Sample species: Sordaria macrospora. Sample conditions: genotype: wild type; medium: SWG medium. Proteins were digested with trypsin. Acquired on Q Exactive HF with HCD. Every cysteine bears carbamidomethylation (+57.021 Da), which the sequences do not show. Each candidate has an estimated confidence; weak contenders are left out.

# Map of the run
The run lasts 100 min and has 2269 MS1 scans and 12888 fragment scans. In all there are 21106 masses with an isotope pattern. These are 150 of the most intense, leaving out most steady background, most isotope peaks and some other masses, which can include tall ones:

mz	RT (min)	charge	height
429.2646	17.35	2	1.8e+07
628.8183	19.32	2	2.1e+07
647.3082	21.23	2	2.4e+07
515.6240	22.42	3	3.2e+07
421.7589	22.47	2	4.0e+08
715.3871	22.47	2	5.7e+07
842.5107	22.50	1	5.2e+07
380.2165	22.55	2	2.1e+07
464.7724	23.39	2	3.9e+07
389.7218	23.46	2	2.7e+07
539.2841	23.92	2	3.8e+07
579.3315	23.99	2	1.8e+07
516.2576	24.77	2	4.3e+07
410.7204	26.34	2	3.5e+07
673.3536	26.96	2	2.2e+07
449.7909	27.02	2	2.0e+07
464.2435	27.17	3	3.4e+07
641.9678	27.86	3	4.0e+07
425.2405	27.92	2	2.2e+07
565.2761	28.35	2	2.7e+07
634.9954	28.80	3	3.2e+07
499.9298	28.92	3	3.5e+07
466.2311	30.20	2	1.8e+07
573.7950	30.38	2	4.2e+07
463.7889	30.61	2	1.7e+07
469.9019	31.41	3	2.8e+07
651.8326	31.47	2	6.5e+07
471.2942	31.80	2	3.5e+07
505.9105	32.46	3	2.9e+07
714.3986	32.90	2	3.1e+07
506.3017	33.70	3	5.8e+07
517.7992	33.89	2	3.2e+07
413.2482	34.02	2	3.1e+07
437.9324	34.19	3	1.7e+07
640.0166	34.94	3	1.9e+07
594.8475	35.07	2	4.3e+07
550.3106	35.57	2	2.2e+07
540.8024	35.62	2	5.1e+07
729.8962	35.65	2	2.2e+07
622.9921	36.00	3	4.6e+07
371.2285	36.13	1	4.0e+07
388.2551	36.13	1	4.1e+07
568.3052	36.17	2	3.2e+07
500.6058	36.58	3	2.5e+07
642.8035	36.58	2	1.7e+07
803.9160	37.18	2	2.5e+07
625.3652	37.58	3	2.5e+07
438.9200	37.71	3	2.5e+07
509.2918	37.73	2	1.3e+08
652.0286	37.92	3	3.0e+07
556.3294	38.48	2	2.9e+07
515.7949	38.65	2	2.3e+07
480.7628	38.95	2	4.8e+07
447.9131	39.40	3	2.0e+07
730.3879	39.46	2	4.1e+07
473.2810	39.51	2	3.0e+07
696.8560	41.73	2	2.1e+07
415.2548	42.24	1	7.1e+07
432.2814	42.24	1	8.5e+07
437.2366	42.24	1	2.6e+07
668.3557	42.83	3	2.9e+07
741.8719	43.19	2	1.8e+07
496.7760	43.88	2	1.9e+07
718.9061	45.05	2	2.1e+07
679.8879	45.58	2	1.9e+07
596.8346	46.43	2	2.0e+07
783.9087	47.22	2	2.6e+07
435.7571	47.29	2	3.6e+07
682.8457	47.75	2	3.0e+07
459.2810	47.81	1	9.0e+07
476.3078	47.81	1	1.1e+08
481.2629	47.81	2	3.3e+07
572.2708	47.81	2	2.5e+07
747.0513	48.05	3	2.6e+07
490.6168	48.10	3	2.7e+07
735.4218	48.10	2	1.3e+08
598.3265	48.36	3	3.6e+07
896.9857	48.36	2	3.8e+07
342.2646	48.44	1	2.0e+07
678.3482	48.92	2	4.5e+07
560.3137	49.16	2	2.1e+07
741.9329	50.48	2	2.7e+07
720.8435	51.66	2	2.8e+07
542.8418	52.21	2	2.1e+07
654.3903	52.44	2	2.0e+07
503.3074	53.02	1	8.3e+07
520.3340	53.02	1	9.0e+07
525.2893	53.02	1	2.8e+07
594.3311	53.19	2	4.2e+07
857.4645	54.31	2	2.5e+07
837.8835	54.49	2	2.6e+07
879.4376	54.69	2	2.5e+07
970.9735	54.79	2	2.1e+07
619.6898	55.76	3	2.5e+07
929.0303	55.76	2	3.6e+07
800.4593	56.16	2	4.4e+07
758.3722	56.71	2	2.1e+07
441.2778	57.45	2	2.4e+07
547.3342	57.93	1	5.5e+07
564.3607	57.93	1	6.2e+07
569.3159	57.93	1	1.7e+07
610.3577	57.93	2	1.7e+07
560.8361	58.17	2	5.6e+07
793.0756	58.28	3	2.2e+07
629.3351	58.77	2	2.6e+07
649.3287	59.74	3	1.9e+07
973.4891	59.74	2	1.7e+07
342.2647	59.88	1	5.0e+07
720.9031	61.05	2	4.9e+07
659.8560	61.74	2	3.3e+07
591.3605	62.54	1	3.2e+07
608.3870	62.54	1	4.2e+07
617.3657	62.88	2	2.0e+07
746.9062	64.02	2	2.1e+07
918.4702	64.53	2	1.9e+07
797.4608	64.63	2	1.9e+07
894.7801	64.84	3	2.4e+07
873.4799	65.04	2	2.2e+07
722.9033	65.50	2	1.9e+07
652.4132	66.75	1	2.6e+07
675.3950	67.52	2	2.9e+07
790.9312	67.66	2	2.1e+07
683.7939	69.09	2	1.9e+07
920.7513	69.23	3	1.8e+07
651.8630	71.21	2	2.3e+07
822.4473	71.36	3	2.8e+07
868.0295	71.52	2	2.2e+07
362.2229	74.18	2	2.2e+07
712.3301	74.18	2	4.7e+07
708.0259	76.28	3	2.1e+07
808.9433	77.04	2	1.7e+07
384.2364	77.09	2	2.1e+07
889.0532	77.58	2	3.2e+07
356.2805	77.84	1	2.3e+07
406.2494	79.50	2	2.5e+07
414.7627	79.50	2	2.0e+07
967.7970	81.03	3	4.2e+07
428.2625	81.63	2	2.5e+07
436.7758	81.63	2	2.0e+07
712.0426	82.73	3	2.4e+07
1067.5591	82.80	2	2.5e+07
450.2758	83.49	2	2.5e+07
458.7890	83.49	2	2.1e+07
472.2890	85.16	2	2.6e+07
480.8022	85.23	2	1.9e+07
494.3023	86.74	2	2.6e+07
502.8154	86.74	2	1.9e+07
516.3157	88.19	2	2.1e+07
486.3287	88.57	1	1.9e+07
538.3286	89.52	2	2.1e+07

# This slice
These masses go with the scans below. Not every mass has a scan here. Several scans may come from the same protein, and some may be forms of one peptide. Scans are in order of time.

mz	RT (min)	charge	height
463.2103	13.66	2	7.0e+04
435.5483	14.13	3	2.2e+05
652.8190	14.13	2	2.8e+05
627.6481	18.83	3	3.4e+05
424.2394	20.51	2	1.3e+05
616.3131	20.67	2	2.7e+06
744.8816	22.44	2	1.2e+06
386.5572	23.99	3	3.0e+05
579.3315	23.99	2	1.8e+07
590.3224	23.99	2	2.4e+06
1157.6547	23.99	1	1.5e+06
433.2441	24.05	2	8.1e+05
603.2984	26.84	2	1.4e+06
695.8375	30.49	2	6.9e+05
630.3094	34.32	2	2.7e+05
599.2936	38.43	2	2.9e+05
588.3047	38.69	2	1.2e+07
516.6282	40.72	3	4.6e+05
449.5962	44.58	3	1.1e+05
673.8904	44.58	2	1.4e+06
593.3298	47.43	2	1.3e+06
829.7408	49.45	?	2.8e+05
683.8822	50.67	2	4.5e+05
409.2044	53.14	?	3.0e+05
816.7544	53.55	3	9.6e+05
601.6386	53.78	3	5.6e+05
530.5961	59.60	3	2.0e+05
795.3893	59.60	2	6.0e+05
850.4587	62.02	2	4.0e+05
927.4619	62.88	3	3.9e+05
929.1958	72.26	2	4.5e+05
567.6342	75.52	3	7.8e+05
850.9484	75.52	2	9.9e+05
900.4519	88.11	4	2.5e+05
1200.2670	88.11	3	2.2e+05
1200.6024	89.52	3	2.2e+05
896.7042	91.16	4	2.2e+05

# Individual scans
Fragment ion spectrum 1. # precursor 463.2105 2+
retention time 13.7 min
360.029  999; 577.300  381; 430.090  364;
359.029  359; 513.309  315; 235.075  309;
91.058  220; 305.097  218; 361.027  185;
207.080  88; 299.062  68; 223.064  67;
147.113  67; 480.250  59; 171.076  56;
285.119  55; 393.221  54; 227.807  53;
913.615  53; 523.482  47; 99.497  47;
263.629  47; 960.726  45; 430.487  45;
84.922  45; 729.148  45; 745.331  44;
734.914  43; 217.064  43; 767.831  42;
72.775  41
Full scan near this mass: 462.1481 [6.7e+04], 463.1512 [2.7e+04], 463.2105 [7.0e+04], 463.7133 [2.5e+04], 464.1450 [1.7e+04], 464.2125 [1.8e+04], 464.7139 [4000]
Matched peaks:
147.113  y1 +K
393.221  y3 +M[+15.9949]V
480.250  y4 +S
577.300  y5 +P
235.075  b2 +M[+15.9949]S
171.076  b2-CH4SO
217.064  b2-H2O
285.119  b3-CH4SO
207.080  a2
Leading candidate: M[+15.9949]SNPSM[+15.9949]VK
Assignment confidence: 99%
Source protein: pyridoxal 5'-phosphate synthase (glutamine hydrolyzing) (SMACR_04671, A0A8S8ZUG5)

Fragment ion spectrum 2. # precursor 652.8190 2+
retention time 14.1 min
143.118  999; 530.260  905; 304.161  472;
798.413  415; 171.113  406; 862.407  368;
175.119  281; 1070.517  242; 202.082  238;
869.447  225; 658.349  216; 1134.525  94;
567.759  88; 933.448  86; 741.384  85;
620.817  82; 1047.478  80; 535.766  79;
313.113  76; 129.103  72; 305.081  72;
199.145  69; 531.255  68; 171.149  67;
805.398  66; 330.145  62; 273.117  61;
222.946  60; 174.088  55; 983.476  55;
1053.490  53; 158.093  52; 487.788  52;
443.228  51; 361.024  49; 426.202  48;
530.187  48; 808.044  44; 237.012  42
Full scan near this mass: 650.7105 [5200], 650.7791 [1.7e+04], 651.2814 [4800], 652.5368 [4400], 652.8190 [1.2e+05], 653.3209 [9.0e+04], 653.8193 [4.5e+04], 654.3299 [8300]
Matched peaks:
175.119  y1 +R
304.161  y2 +E
530.260  y4 +PE
658.349  y5 +K
805.398  y6 +M[+15.9949]
862.407  y7 +G
933.448  y8 +A
1047.478  y9 +N
1134.525  y10 +S
567.759  y10(2+)
171.113  b2 +GI
443.228  b5 +SNA
158.093  y1-NH3
798.413  y7-CH4SO
869.447  y8-CH4SO
1070.517  y10-CH4SO
535.766  y10-CH4SO(2+)
426.202  b5-NH3
983.476  b10-H2O
143.118  a2
620.817  parent-CH4SO(2+)
174.088  int SN-CO
202.082  int SN
273.117  int SNA
Leading candidate: GISNAGM[+15.9949]KPEER
Assignment confidence: 99%
Source protein: pyridoxal 5'-phosphate synthase (glutamine hydrolyzing) (SMACR_04671, A0A8S8ZUG5)

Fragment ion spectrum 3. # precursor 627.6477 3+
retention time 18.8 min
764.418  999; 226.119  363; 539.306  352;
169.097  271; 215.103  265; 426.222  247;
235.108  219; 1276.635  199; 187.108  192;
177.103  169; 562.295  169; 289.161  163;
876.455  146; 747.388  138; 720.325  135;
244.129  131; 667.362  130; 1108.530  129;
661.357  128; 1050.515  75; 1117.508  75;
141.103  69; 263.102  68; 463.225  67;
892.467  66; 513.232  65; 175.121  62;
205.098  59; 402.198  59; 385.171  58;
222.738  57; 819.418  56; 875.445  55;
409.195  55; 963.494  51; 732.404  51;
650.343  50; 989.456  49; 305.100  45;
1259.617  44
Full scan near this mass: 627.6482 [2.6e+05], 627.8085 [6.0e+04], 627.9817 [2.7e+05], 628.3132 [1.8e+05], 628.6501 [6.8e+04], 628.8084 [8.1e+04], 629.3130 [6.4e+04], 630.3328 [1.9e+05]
Matched peaks:
175.121  y1 +R
289.161  y2 +N
426.222  y3 +H
539.306  y4 +L
667.362  y5 +Q
764.418  y6 +P
892.467  y7 +Q
1108.530  y9 +SE
1276.635  y11 +PA
215.103  b2 +VD
989.456  b9
1117.508  b10 +Q
409.195  y3-NH3
205.098  y3-NH3(2+)
650.343  y5-NH3
747.388  y6-NH3
875.445  y7-NH3
1259.617  y11-NH3
187.108  a2
141.103  int PA-CO
169.097  int PA
226.119  int QP
235.108  int DF-CO
244.129  int DK
263.102  int DF
385.171  int PASE
513.232  int PASEQ
Leading candidate: VDFDKPASEQPQLHNR
Assignment confidence: 99%
Source protein: Formamidase (SMACR_03522, A0A8S9A2L7)

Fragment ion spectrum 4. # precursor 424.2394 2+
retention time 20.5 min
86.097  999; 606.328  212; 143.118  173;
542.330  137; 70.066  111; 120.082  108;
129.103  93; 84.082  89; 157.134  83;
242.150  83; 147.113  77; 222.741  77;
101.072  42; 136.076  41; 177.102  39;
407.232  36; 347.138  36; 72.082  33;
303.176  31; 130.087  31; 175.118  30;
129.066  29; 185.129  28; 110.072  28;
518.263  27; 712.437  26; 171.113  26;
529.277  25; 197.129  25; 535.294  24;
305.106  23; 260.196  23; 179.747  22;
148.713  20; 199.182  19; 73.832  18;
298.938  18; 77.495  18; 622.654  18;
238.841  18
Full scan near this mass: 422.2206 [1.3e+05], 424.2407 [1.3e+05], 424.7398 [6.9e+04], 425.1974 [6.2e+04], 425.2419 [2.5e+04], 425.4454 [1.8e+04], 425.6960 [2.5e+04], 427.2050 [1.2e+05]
Matched peaks:
147.113  y1 +K
260.196  y2 +L
407.232  y3 +M[+15.9949]
535.294  y4 +Q
606.328  y5 +A
129.066  b2 +AG
242.150  b3 +L
129.103  y1-H2O
130.087  y1-NH3
518.263  y4-NH3
542.330  y5-CH4SO
712.437  y7-CH4SO
101.072  a2
143.118  int GL-CO
157.134  int LA-CO
171.113  int GL
185.129  int LA
347.138  int AQM[+15.9949]
84.082  imm K-NH3
86.097  imm L/I
Leading candidate: AGLAQM[+15.9949]LK
Assignment confidence: 99%
Source protein: pyridoxal 5'-phosphate synthase (glutamine hydrolyzing) (SMACR_04671, A0A8S8ZUG5)

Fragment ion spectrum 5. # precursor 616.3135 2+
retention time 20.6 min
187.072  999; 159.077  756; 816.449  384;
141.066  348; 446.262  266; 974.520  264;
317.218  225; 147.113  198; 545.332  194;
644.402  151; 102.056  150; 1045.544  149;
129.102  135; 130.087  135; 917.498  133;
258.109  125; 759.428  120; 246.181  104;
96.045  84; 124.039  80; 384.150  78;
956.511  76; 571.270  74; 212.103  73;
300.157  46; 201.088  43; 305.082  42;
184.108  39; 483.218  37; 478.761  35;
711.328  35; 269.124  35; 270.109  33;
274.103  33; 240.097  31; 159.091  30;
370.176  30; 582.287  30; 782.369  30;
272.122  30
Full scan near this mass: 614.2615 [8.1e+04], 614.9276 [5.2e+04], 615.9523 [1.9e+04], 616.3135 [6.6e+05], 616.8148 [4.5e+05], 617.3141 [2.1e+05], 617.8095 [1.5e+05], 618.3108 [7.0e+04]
Matched peaks:
147.113  y1 +K
246.181  y2 +V
317.218  y3 +A
446.262  y4 +E
545.332  y5 +V
644.402  y6 +V
759.428  y7 +D
816.449  y8 +G
917.498  y9 +T
974.520  y10 +G
1045.544  y11 +A
187.072  b2 +GE
258.109  b3 +A
129.102  y1-H2O
130.087  y1-NH3
956.511  y10-H2O
478.761  y10-H2O(2+)
240.097  b3-H2O
159.077  a2
201.088  int EA
274.103  int TGD
300.157  int VEA
102.056  imm E
Leading candidate: GEAGTGDVVEAVK
Assignment confidence: 99%
Source protein: pyridoxal 5'-phosphate synthase (glutamine hydrolyzing) (SMACR_04671, A0A8S8ZUG5)

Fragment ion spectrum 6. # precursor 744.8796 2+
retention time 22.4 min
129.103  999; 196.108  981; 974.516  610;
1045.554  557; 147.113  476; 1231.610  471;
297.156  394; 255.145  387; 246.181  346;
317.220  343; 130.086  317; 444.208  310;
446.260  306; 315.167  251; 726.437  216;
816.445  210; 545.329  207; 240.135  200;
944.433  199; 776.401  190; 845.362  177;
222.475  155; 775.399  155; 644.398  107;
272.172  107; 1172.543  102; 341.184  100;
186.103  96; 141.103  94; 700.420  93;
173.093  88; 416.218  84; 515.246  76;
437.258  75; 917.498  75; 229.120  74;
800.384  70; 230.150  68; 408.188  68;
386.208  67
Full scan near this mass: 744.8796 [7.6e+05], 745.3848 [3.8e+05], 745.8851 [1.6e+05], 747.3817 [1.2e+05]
Compared with scan 5, the neutral mass is about 257.13 Da heavier. Shared peaks include scan 5's y3, y4, y5, y6, y8, y9, y10 and y11. Moved by the same mass: scan 5's b2 to 444.208 (b4 here), b3 to 515.246 (b5 here).
Matched peaks:
147.113  y1 +K
246.181  y2 +V
317.220  y3 +A
446.260  y4 +E
545.329  y5 +V
644.398  y6 +V
816.445  y8 +GD
917.498  y9 +T
974.516  y10 +G
1045.554  y11 +A
1231.610  y13 +GE
315.167  b3 +[+27.9949]-TKG
444.208  b4 +E
515.246  b5 +A
845.362  b9
944.433  b10 +V
1172.543  b12 +VE
129.103  y1-H2O
130.086  y1-NH3
240.135  b2-H2O
297.156  b3-H2O
230.150  a2
229.120  int VE
Leading candidate: [+27.9949]-TKGEAGTGDVVEAVK
Assignment confidence: 90%
Source protein: pyridoxal 5'-phosphate synthase (glutamine hydrolyzing) (SMACR_04671, A0A8S8ZUG5)

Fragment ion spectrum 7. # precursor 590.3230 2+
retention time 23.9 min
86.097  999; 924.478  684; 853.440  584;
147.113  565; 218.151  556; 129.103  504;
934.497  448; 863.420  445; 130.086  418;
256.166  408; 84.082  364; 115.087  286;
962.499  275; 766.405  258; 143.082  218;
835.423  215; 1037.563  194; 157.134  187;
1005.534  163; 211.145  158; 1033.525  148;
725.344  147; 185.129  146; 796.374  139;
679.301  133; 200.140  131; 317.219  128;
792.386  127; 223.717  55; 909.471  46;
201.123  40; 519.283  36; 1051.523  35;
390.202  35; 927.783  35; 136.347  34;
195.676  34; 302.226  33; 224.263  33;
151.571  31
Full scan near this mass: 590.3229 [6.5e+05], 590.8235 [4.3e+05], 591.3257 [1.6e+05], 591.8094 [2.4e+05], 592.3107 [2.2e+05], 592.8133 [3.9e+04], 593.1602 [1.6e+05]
Matched peaks:
147.113  y1 +K
218.151  y2 +A
317.219  y3 +V
766.405  y8
853.440  y9 +S
924.478  y10 +A
1037.563  y11 +L
519.283  y11(2+)
143.082  b2 +AA
256.166  b3 +L
679.301  b8
792.386  b9 +L
863.420  b10 +A
962.499  b11 +V
1033.525  b12 +A
129.103  y1-H2O
130.086  y1-NH3
200.140  y2-H2O
201.123  y2-NH3
835.423  y9-H2O
115.087  a2
934.497  a11
1005.534  a12
157.134  int AL-CO
185.129  int AL
84.082  imm K-NH3
86.097  imm L/I
Leading candidate: AALASGGELAVAK plus a sodium ion in place of a proton (+21.982 Da), site not determined
Assignment confidence: 90%
Source protein: pyridoxal 5'-phosphate synthase (glutamine hydrolyzing) (SMACR_04671, A0A8S8ZUG5)

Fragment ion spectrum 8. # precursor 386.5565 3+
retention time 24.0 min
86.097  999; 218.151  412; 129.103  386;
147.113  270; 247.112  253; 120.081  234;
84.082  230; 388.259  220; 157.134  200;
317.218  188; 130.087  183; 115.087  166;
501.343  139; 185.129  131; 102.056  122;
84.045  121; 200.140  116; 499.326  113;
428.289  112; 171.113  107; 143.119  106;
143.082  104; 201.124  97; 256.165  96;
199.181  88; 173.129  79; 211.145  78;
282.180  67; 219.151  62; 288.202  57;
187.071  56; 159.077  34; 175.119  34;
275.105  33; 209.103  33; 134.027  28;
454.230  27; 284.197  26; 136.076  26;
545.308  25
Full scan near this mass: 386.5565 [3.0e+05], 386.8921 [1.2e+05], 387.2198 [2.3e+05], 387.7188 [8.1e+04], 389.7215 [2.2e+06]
Relative to scan 7, the neutral mass is about 21.98 Da lighter. Shared peaks include scan 7's b2, b3, y1, y2 and y3.
Matched peaks:
147.113  y1 +K
218.151  y2 +A
317.218  y3 +V
388.259  y4 +A
501.343  y5 +L
143.082  b2 +AA
256.165  b3 +L
129.103  y1-H2O
130.087  y1-NH3
200.140  y2-H2O
201.124  y2-NH3
115.087  a2
143.119  int AV-CO
157.134  int AL-CO
159.077  int AS
171.113  int AV
185.129  int AL
187.071  int GE
284.197  int LAV
84.045  imm E-H2O
84.082  imm K-NH3
86.097  imm L/I
102.056  imm E
Leading candidate: AALASGGELAVAK
Assignment confidence: 99%
Source protein: pyridoxal 5'-phosphate synthase (glutamine hydrolyzing) (SMACR_04671, A0A8S8ZUG5)

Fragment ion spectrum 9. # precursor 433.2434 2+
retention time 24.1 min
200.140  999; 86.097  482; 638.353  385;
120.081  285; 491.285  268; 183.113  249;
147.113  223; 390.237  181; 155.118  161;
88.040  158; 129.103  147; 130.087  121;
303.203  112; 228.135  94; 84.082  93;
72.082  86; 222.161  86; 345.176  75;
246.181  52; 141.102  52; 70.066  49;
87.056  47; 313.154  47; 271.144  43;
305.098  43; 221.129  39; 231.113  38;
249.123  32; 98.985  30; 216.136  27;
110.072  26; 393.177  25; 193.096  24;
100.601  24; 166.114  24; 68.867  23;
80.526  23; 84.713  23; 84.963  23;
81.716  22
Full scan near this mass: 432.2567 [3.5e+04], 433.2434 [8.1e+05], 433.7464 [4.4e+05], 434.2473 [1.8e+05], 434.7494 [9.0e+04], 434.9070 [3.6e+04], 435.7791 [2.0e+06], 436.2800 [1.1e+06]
Matched peaks:
147.113  y1 +K
246.181  y2 +V
303.203  y3 +G
390.237  y4 +S
491.285  y5 +T
638.353  y6 +F
228.135  b2 +NL
129.103  y1-H2O
130.087  y1-NH3
87.056  a1
200.140  a2
221.129  int FT-CO
231.113  int FT-H2O
249.123  int FT
345.176  int TSGV
393.177  int FTSG
72.082  imm V
84.082  imm K-NH3
86.097  imm L/I
120.081  imm F
Leading candidate: NLFTSGVK
Assignment confidence: 99%
Source protein: Uncharacterized protein (SMACR_01839, A0A8S9A0M4)

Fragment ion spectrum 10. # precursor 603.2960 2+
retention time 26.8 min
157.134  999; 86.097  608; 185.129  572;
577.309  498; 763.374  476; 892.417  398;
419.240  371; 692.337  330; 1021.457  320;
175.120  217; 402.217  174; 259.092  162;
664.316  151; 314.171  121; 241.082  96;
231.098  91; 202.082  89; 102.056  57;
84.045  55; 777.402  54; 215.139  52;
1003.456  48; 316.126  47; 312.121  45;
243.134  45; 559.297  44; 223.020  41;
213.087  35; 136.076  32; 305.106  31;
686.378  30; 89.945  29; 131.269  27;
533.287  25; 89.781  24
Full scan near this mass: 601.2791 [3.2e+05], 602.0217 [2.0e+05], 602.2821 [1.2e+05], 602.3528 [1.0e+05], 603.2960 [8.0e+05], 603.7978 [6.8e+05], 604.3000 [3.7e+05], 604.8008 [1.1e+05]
Matched peaks:
175.120  y1 +R
419.240  y3 +PF
577.309  y5 +GT
692.337  y6 +D
763.374  y7 +A
892.417  y8 +E
1021.457  y9 +E
185.129  b2 +AL
314.171  b3 +E
402.217  y3-NH3
559.297  y5-H2O
1003.456  y9-H2O
157.134  a2
215.139  int LE-CO
231.098  int EE-CO
241.082  int EE-H2O
243.134  int LE
259.092  int EE
84.045  imm E-H2O
86.097  imm L/I
102.056  imm E
Leading candidate: ALEEADGTPFR
Assignment confidence: 99%
Source protein: coproporphyrinogen oxidase (SMACR_02306, A0A8S8ZYG4)

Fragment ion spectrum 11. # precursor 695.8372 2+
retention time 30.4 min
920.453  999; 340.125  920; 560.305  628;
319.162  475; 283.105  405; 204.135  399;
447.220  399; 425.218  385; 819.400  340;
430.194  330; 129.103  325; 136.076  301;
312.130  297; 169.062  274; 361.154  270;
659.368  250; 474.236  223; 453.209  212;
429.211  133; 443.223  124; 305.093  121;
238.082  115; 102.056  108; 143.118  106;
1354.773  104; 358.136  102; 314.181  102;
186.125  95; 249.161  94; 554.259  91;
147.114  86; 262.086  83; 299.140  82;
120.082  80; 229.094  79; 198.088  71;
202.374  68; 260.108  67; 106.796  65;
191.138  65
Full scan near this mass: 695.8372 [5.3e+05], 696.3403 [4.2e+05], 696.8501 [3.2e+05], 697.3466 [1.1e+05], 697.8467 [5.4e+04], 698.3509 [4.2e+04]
Matched peaks:
147.114  y1 +K
204.135  y2 +G
319.162  y3 +D
447.220  y4 +Q
560.305  y5 +L
659.368  y6 +V
819.400  y7 +C
920.453  y8 +T
358.136  b5
129.103  y1-H2O
186.125  y2-H2O
429.211  y4-H2O
430.194  y4-NH3
169.062  b2-H2O
283.105  b4-H2O
340.125  b5-H2O
453.209  b6-H2O
554.259  b7-H2O
102.056  a1
229.094  int GGGG
260.108  int CV
262.086  int TC
361.154  int TCV
474.236  int ITCV
Leading candidate: EGGGGITCVLQDGK
Assignment confidence: 99%
Source protein: coproporphyrinogen oxidase (SMACR_02306, A0A8S8ZYG4)

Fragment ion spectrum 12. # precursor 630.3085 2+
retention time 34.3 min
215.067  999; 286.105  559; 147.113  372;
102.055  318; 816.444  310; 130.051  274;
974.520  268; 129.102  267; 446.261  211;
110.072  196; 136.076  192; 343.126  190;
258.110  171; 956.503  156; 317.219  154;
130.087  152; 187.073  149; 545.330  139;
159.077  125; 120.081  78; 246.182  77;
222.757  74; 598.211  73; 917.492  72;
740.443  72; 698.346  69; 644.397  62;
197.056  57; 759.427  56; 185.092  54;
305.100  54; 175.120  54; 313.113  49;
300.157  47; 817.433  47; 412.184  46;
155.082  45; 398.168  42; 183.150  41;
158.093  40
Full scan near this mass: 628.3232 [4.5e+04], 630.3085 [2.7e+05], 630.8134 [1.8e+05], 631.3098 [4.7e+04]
Relative to scan 5, the neutral mass is about 27.99 Da heavier. Shared peaks include scan 5's y3, y4, y5, y6, y7, y8, y9 and y10. Moved by the same mass: that scan's b2 to 215.067, b3 to 286.105.
Matched peaks:
147.113  y1 +K
246.182  y2 +V
317.219  y3 +A
446.261  y4 +E
545.330  y5 +V
644.397  y6 +V
759.427  y7 +D
816.444  y8 +G
917.492  y9 +T
974.520  y10 +G
215.067  b2 +[+27.9949]-GE
286.105  b3 +A
343.126  b4 +G
129.102  y1-H2O
130.087  y1-NH3
956.503  y10-H2O
197.056  b2-H2O
598.211  b7-H2O
187.073  a2
258.110  a3
159.077  int GT
300.157  int VEA
102.055  imm E
Leading candidate: [+27.9949]-GEAGTGDVVEAVK
Assignment confidence: 90%
Source protein: pyridoxal 5'-phosphate synthase (glutamine hydrolyzing) (SMACR_04671, A0A8S8ZUG5)

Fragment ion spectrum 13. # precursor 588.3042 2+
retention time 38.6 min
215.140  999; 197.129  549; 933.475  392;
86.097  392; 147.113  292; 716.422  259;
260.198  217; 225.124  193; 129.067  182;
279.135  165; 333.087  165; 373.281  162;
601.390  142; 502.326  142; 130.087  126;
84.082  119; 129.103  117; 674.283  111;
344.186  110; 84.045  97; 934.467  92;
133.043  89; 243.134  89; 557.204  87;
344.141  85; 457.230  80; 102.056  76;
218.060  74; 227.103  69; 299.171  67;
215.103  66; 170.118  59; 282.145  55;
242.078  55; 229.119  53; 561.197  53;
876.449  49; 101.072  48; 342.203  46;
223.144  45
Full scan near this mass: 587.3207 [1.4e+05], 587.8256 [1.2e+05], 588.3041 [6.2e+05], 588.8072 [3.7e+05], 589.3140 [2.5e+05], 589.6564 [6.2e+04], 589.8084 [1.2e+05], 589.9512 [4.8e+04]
Matched peaks:
147.113  y1 +K
260.198  y2 +L
373.281  y3 +L
502.326  y4 +E
601.390  y5 +V
716.422  y6 +D
876.449  y7 +C
933.475  y8 +G
243.134  b2 +EI
674.283  b6
129.103  y1-H2O
130.087  y1-NH3
225.124  b2-H2O
282.145  b3-H2O
557.204  b5-H2O
102.056  a1
215.140  a2
215.103  int DV
218.060  int GC
229.119  int VE
333.087  int GCD
342.203  int VEL
457.230  int DVEL
84.045  imm E-H2O
84.082  imm K-NH3
86.097  imm L/I
133.043  imm C(cam)
Leading candidate: EIGCDVELLK
Assignment confidence: 99%
Source protein: pyridoxal 5'-phosphate synthase (glutamine hydrolyzing) (SMACR_04671, A0A8S8ZUG5)

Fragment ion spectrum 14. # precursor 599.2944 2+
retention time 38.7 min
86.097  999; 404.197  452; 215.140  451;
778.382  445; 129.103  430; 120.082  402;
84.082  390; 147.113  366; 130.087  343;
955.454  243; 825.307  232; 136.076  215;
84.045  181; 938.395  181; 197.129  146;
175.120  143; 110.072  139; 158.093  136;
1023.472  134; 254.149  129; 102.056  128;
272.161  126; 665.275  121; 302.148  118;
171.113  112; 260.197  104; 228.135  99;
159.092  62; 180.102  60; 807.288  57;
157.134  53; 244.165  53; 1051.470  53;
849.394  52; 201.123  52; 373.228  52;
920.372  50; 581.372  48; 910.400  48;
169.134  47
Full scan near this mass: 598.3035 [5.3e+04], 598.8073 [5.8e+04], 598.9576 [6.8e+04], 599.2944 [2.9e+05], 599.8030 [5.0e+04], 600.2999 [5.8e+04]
Matched peaks:
147.113  y1 +K
260.197  y2 +L
955.454  y8
825.307  b7
938.395  b8 +L
1051.470  b9 +L
129.103  y1-H2O
130.087  y1-NH3
807.288  b7-H2O
920.372  b8-H2O
102.056  a1
215.140  a2
272.161  a3
910.400  a8
171.113  int IG
84.045  imm E-H2O
84.082  imm K-NH3
86.097  imm L/I
Leading candidate: EIGCDVELLK with a sodium ion in place of a proton (+21.982 Da) (unlocalised)
Assignment confidence: 40%
Source protein: pyridoxal 5'-phosphate synthase (glutamine hydrolyzing) (SMACR_04671, A0A8S8ZUG5), if the peptide is right

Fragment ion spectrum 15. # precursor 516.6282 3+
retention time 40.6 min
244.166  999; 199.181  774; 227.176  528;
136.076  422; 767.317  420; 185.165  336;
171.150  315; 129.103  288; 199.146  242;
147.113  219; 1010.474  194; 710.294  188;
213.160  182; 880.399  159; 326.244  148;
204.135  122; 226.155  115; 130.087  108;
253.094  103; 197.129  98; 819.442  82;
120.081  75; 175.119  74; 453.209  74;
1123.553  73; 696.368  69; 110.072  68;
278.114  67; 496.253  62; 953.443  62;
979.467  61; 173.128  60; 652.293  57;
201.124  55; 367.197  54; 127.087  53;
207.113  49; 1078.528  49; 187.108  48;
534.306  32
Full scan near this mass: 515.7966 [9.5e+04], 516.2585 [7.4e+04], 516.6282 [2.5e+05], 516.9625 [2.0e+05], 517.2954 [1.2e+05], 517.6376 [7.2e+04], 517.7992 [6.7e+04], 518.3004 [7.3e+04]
Matched peaks:
147.113  y1 +K
244.166  y2 +P
496.253  y4 +HD
696.368  y6 +SI
953.443  y8 +PC
1010.474  y9 +G
1123.553  y10 +I
227.176  b2 +LL
326.244  b3 +V
129.103  y1-H2O
130.087  y1-NH3
226.155  y2-H2O
199.181  a2
171.150  int VV-CO
173.128  int SI-CO
185.165  int LV-CO
199.146  int VV
201.124  int SI
213.160  int LV
253.094  int HD
453.209  int SIHD
710.294  int PCSIHD
110.072  imm H
Leading candidate: LLVVIGPCSIHDPK
Assignment confidence: 99%
Source protein: Phospho-2-dehydro-3-deoxyheptonate aldolase (SMACR_08477, A0A8S8ZI64)

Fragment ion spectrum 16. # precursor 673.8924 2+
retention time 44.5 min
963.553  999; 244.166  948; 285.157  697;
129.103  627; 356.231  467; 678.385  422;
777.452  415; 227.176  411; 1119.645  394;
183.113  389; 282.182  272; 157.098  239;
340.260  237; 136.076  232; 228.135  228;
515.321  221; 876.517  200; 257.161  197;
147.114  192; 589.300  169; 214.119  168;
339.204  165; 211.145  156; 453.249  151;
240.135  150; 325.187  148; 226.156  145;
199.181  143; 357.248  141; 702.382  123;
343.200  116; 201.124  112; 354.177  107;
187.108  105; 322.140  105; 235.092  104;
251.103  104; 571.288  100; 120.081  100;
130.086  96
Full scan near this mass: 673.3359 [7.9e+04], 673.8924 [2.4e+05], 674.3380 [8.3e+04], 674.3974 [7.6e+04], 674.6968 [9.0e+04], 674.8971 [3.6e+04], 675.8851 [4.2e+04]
Matched peaks:
147.114  y1 +K
244.166  y2 +P
357.248  y3 +L
515.321  y5 +GT
678.385  y6 +Y
777.452  y7 +V
876.517  y8 +V
963.553  y9 +S
1119.645  y11 +GV
228.135  b3 +AGV
285.157  b4 +G
129.103  y1-H2O
130.086  y1-NH3
226.156  y2-H2O
453.249  b6-H2O
257.161  a4
157.098  int GV
187.108  int VS
211.145  int LP
214.119  int GVG
322.140  int YGT
343.200  int VGVS
136.076  imm Y
Leading candidate: AGVGVSVVYGTLPK
Assignment confidence: 99%
Source protein: coproporphyrinogen oxidase (SMACR_02306, A0A8S8ZYG4)

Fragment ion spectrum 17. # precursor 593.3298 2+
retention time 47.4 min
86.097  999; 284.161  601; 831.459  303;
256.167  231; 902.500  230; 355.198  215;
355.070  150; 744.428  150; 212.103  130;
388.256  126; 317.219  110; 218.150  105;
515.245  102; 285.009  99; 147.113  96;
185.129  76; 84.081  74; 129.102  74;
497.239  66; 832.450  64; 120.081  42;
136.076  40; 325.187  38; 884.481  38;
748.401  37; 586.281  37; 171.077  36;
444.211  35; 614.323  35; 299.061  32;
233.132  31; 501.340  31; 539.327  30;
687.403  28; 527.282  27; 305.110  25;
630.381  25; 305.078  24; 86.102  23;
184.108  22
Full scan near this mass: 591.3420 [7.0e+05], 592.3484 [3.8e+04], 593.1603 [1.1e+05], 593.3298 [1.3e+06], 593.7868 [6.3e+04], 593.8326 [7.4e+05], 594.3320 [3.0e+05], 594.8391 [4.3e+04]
Compared with scan 8, this peptide measures about 28.00 Da heavier. Shared peaks include scan 8's y1, y2, y3, y4 and y5. Moved by the same mass: that scan's b2 to 171.077, b3 to 284.161.
Matched peaks:
147.113  y1 +K
218.150  y2 +A
317.219  y3 +V
388.256  y4 +A
501.340  y5 +L
630.381  y6 +E
687.403  y7 +G
744.428  y8 +G
831.459  y9 +S
902.500  y10 +A
171.077  b2 +[+27.9949]-AA
284.161  b3 +L
355.198  b4 +A
129.102  y1-H2O
884.481  y10-H2O
256.167  a3
185.129  int AL
84.081  imm K-NH3
86.097  imm L/I
Leading candidate: [+27.9949]-AALASGGELAVAK
Assignment confidence: 90%
Source protein: pyridoxal 5'-phosphate synthase (glutamine hydrolyzing) (SMACR_04671, A0A8S8ZUG5)

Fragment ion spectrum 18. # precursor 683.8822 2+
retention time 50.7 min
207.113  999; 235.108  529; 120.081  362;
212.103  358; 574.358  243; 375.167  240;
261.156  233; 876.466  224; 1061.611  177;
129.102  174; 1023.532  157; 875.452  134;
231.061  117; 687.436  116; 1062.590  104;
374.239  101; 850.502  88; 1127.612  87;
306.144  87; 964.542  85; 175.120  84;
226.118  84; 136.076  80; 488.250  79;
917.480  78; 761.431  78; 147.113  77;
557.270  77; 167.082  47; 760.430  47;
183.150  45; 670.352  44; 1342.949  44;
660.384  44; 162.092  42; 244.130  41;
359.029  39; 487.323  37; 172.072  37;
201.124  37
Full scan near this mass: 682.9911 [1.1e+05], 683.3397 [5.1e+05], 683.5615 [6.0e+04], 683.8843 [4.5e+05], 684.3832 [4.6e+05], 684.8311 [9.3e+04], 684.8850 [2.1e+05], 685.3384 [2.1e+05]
Matched peaks:
147.113  y1 +K
261.156  y2 +N
374.239  y3 +I
487.323  y4 +I
574.358  y5 +S
687.436  y6 +I
850.502  y7 +Y
964.542  y8 +N
1061.611  y9 +P
235.108  b2 +SF
306.144  b3 +A
129.102  y1-H2O
244.130  y2-NH3
207.113  a2
201.124  int IS
212.103  int PN
375.167  int PNY
488.250  int PNYI
120.081  imm F
136.076  imm Y
Leading candidate: SFAPNYISIINK
Assignment confidence: 90%
Source protein: coproporphyrinogen oxidase (SMACR_02306, A0A8S8ZYG4)

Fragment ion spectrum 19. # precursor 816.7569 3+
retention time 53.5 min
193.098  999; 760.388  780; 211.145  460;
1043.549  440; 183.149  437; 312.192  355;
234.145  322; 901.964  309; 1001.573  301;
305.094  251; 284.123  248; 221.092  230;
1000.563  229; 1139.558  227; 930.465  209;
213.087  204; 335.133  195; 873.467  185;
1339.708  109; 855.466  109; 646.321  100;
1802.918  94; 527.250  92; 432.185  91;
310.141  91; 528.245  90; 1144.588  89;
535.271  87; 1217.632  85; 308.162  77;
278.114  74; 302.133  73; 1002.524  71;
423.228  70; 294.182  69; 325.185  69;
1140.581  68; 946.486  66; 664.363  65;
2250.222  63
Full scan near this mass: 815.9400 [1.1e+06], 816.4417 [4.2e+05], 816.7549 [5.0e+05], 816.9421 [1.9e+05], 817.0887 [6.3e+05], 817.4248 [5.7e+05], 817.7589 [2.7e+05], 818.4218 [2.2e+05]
Matched peaks:
234.145  y2 +SK
535.271  y5 +TAE
760.388  y7 +PQ
873.467  y8 +I
1002.524  y9 +E
1139.558  y10 +H
1802.918  y16
901.964  y16(2+)
221.092  b2 +GY
335.133  b3 +N
432.185  b4 +P
646.321  b6 +LT
1043.549  b19(2+)
855.466  y8-H2O
528.245  b5-NH3
193.098  a2
183.149  int PL-CO
211.145  int PL
213.087  int PD
278.114  int YN
284.123  int TAE-H2O
294.182  int PLT-H2O
302.133  int TAE
310.141  int PPD
312.192  int PLT
325.185  int NPL
664.363  int PPDLLQ
Leading candidate: GYNPLTPPDLLQHEIPQTAESK
Assignment confidence: 99%
Source protein: Phospho-2-dehydro-3-deoxyheptonate aldolase (SMACR_08477, A0A8S8ZI64)

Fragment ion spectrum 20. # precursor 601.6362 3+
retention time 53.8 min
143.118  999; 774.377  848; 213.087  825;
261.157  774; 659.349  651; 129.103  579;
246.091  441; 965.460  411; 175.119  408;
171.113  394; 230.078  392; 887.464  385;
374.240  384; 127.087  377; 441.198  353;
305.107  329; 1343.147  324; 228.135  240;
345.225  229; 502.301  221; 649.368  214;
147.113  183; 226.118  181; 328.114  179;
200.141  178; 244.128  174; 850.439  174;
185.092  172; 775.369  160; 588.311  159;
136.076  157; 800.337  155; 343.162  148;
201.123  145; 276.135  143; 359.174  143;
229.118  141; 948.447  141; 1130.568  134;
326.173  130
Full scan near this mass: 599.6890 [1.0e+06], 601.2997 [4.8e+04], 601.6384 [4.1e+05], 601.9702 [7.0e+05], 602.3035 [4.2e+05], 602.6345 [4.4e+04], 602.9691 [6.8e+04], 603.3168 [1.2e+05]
Matched peaks:
147.113  y1 +K
261.157  y2 +N
374.240  y3 +I
502.301  y4 +Q
649.368  y5 +F
850.439  y7 +NS
965.460  y8 +D
171.113  b2 +GL
129.103  y1-H2O
244.128  y2-NH3
948.447  y8-NH3
143.118  a2
326.173  int PDI
328.114  int DPD
343.162  int IND
441.198  int DPDI
Leading candidate: GLINDPDIDNSFQINK
Assignment confidence: 99%
Source protein: Phospho-2-dehydro-3-deoxyheptonate aldolase (SMACR_08477, A0A8S8ZI64)

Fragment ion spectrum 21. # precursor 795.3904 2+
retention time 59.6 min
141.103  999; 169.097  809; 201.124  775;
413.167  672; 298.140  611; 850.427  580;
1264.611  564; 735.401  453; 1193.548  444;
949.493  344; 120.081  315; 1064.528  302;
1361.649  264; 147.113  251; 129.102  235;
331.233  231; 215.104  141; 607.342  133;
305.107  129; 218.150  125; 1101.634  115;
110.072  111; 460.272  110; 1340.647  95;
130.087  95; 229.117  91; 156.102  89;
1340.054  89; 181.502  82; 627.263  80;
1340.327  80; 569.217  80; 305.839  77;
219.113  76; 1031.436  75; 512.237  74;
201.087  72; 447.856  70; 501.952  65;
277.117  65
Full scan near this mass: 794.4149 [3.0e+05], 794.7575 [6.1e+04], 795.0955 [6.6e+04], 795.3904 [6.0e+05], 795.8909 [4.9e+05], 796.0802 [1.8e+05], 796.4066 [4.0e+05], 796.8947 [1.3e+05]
Matched peaks:
147.113  y1 +K
218.150  y2 +A
331.233  y3 +L
460.272  y4 +E
607.342  y5 +F
735.401  y7 +GA
850.427  y8 +D
949.493  y9 +V
1064.528  y10 +D
1193.548  y11 +E
1264.611  y12 +A
1361.649  y13 +P
229.117  b2 +DI
129.102  y1-H2O
130.087  y1-NH3
201.124  a2
141.103  int PA-CO
169.097  int PA
201.087  int AE
215.104  int DV
219.113  int AF
277.117  int FE
298.140  int PAE
413.167  int PAED
627.263  int PAEDVD
120.081  imm F
Leading candidate: DIPAEDVDGAFELAK
Assignment confidence: 99%
Source protein: Fe2OG dioxygenase domain-containing protein (SMACR_04050, A0A8S8ZRS4)

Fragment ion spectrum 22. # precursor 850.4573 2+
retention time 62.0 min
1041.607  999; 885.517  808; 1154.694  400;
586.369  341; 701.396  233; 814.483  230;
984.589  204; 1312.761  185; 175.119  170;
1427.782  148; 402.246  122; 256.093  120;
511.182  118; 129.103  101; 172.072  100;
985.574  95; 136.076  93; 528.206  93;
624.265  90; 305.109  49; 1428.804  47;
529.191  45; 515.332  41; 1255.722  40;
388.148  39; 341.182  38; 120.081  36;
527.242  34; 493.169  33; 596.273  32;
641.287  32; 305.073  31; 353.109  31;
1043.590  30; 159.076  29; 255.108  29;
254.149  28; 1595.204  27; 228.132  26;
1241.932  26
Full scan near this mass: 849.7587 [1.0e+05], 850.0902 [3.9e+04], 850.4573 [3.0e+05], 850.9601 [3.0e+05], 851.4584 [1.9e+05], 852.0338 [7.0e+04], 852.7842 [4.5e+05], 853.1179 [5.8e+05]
Matched peaks:
175.119  y1 +R
402.246  y4 +GAV
515.332  y5 +I
586.369  y6 +A
701.396  y7 +D
814.483  y8 +I
885.517  y9 +A
984.589  y10 +V
1041.607  y11 +G
1154.694  y12 +L
1312.761  y14 +GT
1427.782  y15 +D
172.072  b2 +NG
388.148  b4 +TD
255.108  b3-H2O
256.093  b3-NH3
528.206  b6-H2O
529.191  b6-NH3
641.287  b7-H2O
159.076  int GT
Leading candidate: NGTDGTLGVAIDAIGAVR
Assignment confidence: 99%
Source protein: Phospho-2-dehydro-3-deoxyheptonate aldolase (SMACR_08477, A0A8S8ZI64)

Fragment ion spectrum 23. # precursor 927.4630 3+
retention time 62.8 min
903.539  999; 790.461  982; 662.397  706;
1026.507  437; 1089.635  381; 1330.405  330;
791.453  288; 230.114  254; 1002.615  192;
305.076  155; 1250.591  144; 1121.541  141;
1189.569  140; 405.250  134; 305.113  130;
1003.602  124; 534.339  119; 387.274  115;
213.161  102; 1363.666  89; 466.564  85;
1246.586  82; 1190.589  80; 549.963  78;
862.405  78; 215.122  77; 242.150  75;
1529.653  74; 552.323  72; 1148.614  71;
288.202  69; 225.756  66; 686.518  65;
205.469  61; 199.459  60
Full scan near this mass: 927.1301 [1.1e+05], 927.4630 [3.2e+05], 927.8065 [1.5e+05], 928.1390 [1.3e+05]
Matched peaks: no ion series assigned
Leading candidate: none found

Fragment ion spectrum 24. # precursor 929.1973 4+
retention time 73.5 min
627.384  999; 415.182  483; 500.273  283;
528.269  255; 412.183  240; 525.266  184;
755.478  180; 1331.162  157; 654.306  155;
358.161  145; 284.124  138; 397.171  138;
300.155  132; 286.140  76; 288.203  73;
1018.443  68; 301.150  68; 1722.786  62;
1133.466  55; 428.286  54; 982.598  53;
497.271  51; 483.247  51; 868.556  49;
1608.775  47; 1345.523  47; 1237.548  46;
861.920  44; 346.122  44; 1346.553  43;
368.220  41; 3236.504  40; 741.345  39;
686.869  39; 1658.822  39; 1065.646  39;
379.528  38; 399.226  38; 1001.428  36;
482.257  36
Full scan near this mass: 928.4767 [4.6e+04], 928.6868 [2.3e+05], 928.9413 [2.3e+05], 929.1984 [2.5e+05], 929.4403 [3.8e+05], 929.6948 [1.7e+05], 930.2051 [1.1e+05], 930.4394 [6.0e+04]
Matched peaks: no ion series assigned
Leading candidate: unassigned

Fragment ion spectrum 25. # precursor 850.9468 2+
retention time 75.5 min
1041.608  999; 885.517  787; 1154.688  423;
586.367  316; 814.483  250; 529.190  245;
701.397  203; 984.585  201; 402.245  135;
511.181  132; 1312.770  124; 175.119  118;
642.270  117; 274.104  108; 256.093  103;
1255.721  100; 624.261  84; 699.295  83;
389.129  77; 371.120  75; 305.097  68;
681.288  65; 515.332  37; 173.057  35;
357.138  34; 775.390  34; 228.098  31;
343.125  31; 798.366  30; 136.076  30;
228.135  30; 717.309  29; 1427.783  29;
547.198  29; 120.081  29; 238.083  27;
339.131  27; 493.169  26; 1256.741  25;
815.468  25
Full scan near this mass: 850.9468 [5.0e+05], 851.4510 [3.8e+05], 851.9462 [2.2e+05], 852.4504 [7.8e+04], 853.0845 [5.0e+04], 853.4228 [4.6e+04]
Compared with scan 22, the neutral mass is about 0.98 Da heavier. Recurring here: that scan's y7, y8, y9, y10, y11, y12, y14 and y15. Shifted by that mass: scan 22's b2 to 173.057, b4 to 389.129.
Matched peaks:
175.119  y1 +R
402.245  y4 +GAV
515.332  y5 +I
586.367  y6 +A
701.397  y7 +D
814.483  y8 +I
885.517  y9 +A
984.585  y10 +V
1041.608  y11 +G
1154.688  y12 +L
1255.721  y13 +T
1312.770  y14 +G
1427.783  y15 +D
173.057  b2 +N[+0.9840]G
274.104  b3 +T
389.129  b4 +D
547.198  b6 +GT
717.309  b8 +LG
256.093  b3-H2O
371.120  b4-H2O
529.190  b6-H2O
642.270  b7-H2O
699.295  b8-H2O
798.366  b9-H2O
228.135  int GVA
Leading candidate: N[+0.9840]GTDGTLGVAIDAIGAVR
Assignment confidence: 99%
Source protein: Phospho-2-dehydro-3-deoxyheptonate aldolase (SMACR_08477, A0A8S8ZI64)

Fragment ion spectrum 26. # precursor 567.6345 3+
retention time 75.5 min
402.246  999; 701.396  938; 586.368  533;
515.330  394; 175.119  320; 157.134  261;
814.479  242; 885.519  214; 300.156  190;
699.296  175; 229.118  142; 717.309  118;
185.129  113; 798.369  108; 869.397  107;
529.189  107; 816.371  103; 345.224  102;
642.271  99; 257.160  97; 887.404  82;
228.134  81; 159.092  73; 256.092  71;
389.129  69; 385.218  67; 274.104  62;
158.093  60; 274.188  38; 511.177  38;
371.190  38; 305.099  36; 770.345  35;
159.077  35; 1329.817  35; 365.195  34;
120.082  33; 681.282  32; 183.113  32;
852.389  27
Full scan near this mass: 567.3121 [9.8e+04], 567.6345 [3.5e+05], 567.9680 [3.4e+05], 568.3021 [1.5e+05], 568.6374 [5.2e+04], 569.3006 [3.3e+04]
The same neutral mass as scan 25, at another charge and at about the same time. Recurring here: that scan's b8, y1, y4, y5, y6, y7, y8 and y9.
Matched peaks:
175.119  y1 +R
274.188  y2 +V
345.224  y3 +A
402.246  y4 +G
515.330  y5 +I
586.368  y6 +A
701.396  y7 +D
814.479  y8 +I
885.519  y9 +A
274.104  b3 +N[+0.9840]GT
389.129  b4 +D
717.309  b8
816.371  b9 +V
887.404  b10 +A
158.093  y1-NH3
257.160  y2-NH3
385.218  y4-NH3
256.092  b3-H2O
529.189  b6-H2O
642.271  b7-H2O
699.296  b8-H2O
798.369  b9-H2O
869.397  b10-H2O
157.134  int AI-CO
159.077  int GT
185.129  int AI
228.134  int GVA
229.118  int ID
300.156  int AID
371.190  int AIDA
Leading candidate: N[+0.9840]GTDGTLGVAIDAIGAVR
Assignment confidence: 99%
Source protein: Phospho-2-dehydro-3-deoxyheptonate aldolase (SMACR_08477, A0A8S8ZI64)

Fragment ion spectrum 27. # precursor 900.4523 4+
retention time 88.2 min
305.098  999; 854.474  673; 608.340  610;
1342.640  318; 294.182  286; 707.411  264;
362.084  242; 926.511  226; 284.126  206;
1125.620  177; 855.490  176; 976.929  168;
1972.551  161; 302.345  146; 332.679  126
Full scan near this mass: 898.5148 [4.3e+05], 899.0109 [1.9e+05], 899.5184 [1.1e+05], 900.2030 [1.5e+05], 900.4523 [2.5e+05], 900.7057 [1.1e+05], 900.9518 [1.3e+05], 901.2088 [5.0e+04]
Matched peaks:
294.182  y2 +FK
608.340  y6
707.411  y7 +V
854.474  y8 +F
1342.640  y13
926.511  b10
284.126  int PAD
Leading candidate: LPVVNFAAGGVATPADAALMM[+15.9949]ELGCDGVFVGSGIFK as its M+1 isotope
Assignment confidence: 30%
Close rivals: LPVVNFAAGGVATPADAALM[+15.9949]MELGCDGVFVGSGIFK as its M+1 isotope (confidence 30%)
The site of the modification is ambiguous.
Source protein: pyridoxal 5'-phosphate synthase (glutamine hydrolyzing) (SMACR_04671, A0A8S8ZUG5), if the peptide is right

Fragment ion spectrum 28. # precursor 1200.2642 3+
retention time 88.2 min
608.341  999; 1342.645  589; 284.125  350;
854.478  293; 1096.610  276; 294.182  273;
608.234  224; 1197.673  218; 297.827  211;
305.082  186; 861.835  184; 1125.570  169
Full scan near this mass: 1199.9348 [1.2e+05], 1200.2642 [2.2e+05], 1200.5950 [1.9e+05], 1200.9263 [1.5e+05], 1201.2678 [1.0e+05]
Matched peaks:
294.182  y2 +FK
608.341  y6
854.478  y8 +FV
1342.645  y13
1096.610  b12
1197.673  b13 +T
284.125  int PAD
Leading candidate: LPVVNFAAGGVATPADAALMM[+15.9949]ELGCDGVFVGSGIFK as its M+1 isotope
Assignment confidence: 30%
Close rivals: LPVVNFAAGGVATPADAALM[+15.9949]MELGCDGVFVGSGIFK as its M+1 isotope (confidence 30%)
The site of the modification is ambiguous.
Source protein: pyridoxal 5'-phosphate synthase (glutamine hydrolyzing) (SMACR_04671, A0A8S8ZUG5), if the peptide is right

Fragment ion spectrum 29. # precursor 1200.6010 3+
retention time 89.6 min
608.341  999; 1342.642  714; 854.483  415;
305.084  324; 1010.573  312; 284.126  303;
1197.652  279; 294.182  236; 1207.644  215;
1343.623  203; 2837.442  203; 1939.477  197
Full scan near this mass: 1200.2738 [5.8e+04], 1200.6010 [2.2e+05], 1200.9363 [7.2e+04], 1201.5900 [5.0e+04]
Matched peaks:
294.182  y2 +FK
608.341  y6
854.483  y8 +FV
1010.573  y10 +GV
1342.642  y13 +GCD
1197.652  b13
284.126  int PAD
Leading candidate: LPVVNFAAGGVATPADAALMM[+15.9949]ELGCDGVFVGSGIFK as its M+2 isotope
Assignment confidence: 30%
Close rivals: LPVVNFAAGGVATPADAALM[+15.9949]MELGCDGVFVGSGIFK as its M+2 isotope (confidence 30%)
The site of the modification is ambiguous.
Source protein: pyridoxal 5'-phosphate synthase (glutamine hydrolyzing) (SMACR_04671, A0A8S8ZUG5), if the peptide is right

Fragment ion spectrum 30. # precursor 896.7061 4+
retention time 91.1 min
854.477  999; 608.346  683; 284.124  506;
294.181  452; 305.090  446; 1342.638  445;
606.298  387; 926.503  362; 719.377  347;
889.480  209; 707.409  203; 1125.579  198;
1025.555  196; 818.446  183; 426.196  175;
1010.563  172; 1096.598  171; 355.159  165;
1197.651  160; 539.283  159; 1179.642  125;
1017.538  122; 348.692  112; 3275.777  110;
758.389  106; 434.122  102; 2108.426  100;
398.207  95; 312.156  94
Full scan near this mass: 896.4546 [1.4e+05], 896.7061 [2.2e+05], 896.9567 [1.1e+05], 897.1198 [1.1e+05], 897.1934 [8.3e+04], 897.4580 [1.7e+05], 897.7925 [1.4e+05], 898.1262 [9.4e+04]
Matched peaks:
294.181  y2 +FK
608.346  y6
707.409  y7 +V
854.477  y8 +F
1010.563  y10 +GV
1125.579  y11 +D
1342.638  y13 +GC
926.503  b10
1025.555  b11 +V
1096.598  b12 +A
1197.651  b13 +T
719.377  y14-H2O(2+)
1179.642  b13-H2O
284.124  int PAD
355.159  int PADA
426.196  int PADAA
539.283  int PADAAL
Leading candidate: LPVVNFAAGGVATPADAALMMELGCDGVFVGSGIFK as its M+2 isotope
Assignment confidence: 90%
Source protein: pyridoxal 5'-phosphate synthase (glutamine hydrolyzing) (SMACR_04671, A0A8S8ZUG5)

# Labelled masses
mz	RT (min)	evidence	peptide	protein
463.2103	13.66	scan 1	M[+15.9949]SNPSM[+15.9949]VK	pyridoxal 5'-phosphate synthase (glutamine hydrolyzing) (A0A8S8ZUG5)
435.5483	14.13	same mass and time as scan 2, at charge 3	GISNAGM[+15.9949]KPEER	pyridoxal 5'-phosphate synthase (glutamine hydrolyzing) (A0A8S8ZUG5)
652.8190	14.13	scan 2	GISNAGM[+15.9949]KPEER	pyridoxal 5'-phosphate synthase (glutamine hydrolyzing) (A0A8S8ZUG5)
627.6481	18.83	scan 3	VDFDKPASEQPQLHNR	Formamidase (A0A8S9A2L7)
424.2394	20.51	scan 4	AGLAQM[+15.9949]LK	pyridoxal 5'-phosphate synthase (glutamine hydrolyzing) (A0A8S8ZUG5)
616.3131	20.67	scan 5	GEAGTGDVVEAVK	pyridoxal 5'-phosphate synthase (glutamine hydrolyzing) (A0A8S8ZUG5)
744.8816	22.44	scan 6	[+27.9949]-TKGEAGTGDVVEAVK	pyridoxal 5'-phosphate synthase (glutamine hydrolyzing) (A0A8S8ZUG5)
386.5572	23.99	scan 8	AALASGGELAVAK	pyridoxal 5'-phosphate synthase (glutamine hydrolyzing) (A0A8S8ZUG5)
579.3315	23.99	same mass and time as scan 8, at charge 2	AALASGGELAVAK	pyridoxal 5'-phosphate synthase (glutamine hydrolyzing) (A0A8S8ZUG5)
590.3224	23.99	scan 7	AALASGGELAVAK with a sodium ion in place of a proton (+21.982 Da); the site is not settled	pyridoxal 5'-phosphate synthase (glutamine hydrolyzing) (A0A8S8ZUG5)
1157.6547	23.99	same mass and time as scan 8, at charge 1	AALASGGELAVAK	pyridoxal 5'-phosphate synthase (glutamine hydrolyzing) (A0A8S8ZUG5)
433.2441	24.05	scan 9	NLFTSGVK	Uncharacterized protein (A0A8S9A0M4)
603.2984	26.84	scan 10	ALEEADGTPFR	coproporphyrinogen oxidase (A0A8S8ZYG4)
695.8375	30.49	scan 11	EGGGGITCVLQDGK	coproporphyrinogen oxidase (A0A8S8ZYG4)
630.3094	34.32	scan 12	[+27.9949]-GEAGTGDVVEAVK	pyridoxal 5'-phosphate synthase (glutamine hydrolyzing) (A0A8S8ZUG5)
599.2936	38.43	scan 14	EIGCDVELLK with a sodium ion in place of a proton (+21.982 Da) (unlocalised) (only a guess)	pyridoxal 5'-phosphate synthase (glutamine hydrolyzing) (A0A8S8ZUG5), if the peptide is right
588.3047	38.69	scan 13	EIGCDVELLK	pyridoxal 5'-phosphate synthase (glutamine hydrolyzing) (A0A8S8ZUG5)
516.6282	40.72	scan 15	LLVVIGPCSIHDPK	Phospho-2-dehydro-3-deoxyheptonate aldolase (A0A8S8ZI64)
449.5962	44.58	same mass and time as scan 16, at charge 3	AGVGVSVVYGTLPK	coproporphyrinogen oxidase (A0A8S8ZYG4)
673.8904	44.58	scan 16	AGVGVSVVYGTLPK	coproporphyrinogen oxidase (A0A8S8ZYG4)
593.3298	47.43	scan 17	[+27.9949]-AALASGGELAVAK	pyridoxal 5'-phosphate synthase (glutamine hydrolyzing) (A0A8S8ZUG5)
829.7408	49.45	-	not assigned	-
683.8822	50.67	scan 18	SFAPNYISIINK	coproporphyrinogen oxidase (A0A8S8ZYG4)
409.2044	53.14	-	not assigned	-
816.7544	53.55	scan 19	GYNPLTPPDLLQHEIPQTAESK	Phospho-2-dehydro-3-deoxyheptonate aldolase (A0A8S8ZI64)
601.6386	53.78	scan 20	GLINDPDIDNSFQINK	Phospho-2-dehydro-3-deoxyheptonate aldolase (A0A8S8ZI64)
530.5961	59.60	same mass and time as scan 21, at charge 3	DIPAEDVDGAFELAK	Fe2OG dioxygenase domain-containing protein (A0A8S8ZRS4)
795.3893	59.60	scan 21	DIPAEDVDGAFELAK	Fe2OG dioxygenase domain-containing protein (A0A8S8ZRS4)
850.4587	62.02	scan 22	NGTDGTLGVAIDAIGAVR	Phospho-2-dehydro-3-deoxyheptonate aldolase (A0A8S8ZI64)
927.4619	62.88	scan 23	not assigned	-
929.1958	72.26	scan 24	not assigned	-
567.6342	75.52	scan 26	N[+0.9840]GTDGTLGVAIDAIGAVR	Phospho-2-dehydro-3-deoxyheptonate aldolase (A0A8S8ZI64)
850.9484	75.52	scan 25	N[+0.9840]GTDGTLGVAIDAIGAVR	Phospho-2-dehydro-3-deoxyheptonate aldolase (A0A8S8ZI64)
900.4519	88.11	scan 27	LPVVNFAAGGVATPADAALMM[+15.9949]ELGCDGVFVGSGIFK as its M+1 isotope (only a guess)	pyridoxal 5'-phosphate synthase (glutamine hydrolyzing) (A0A8S8ZUG5), if the peptide is right
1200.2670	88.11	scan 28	LPVVNFAAGGVATPADAALMM[+15.9949]ELGCDGVFVGSGIFK as its M+1 isotope (only a guess)	pyridoxal 5'-phosphate synthase (glutamine hydrolyzing) (A0A8S8ZUG5), if the peptide is right
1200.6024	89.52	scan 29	LPVVNFAAGGVATPADAALMM[+15.9949]ELGCDGVFVGSGIFK as its M+2 isotope (only a guess)	pyridoxal 5'-phosphate synthase (glutamine hydrolyzing) (A0A8S8ZUG5), if the peptide is right
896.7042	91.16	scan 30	LPVVNFAAGGVATPADAALMMELGCDGVFVGSGIFK as its M+2 isotope	pyridoxal 5'-phosphate synthase (glutamine hydrolyzing) (A0A8S8ZUG5)

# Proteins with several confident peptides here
- Scans 1, 2, 4, 5, 6, 7, 8, 12, 13, 17 and 30: 8 peptides of pyridoxal 5'-phosphate synthase (glutamine hydrolyzing) (SMACR_04671, A0A8S8ZUG5). These scans cover residues 14-21, 64-71, 151-165, 179-191, 195-204, 212-247 and 288-299 of its 305 residues. Scans 14, 27, 28 and 29 may belong here too.
- Scans 10, 11, 16 and 18: 4 peptides of coproporphyrinogen oxidase (SMACR_02306, A0A8S8ZYG4). These scans cover residues 117-127, 135-148, 153-166 and 316-327 of its 409 residues.
- Scans 15, 19, 20, 22, 25 and 26: 4 peptides of Phospho-2-dehydro-3-deoxyheptonate aldolase (SMACR_08477, A0A8S8ZI64). These scans cover residues 25-46, 69-82, 121-136 and 202-219 of its 373 residues.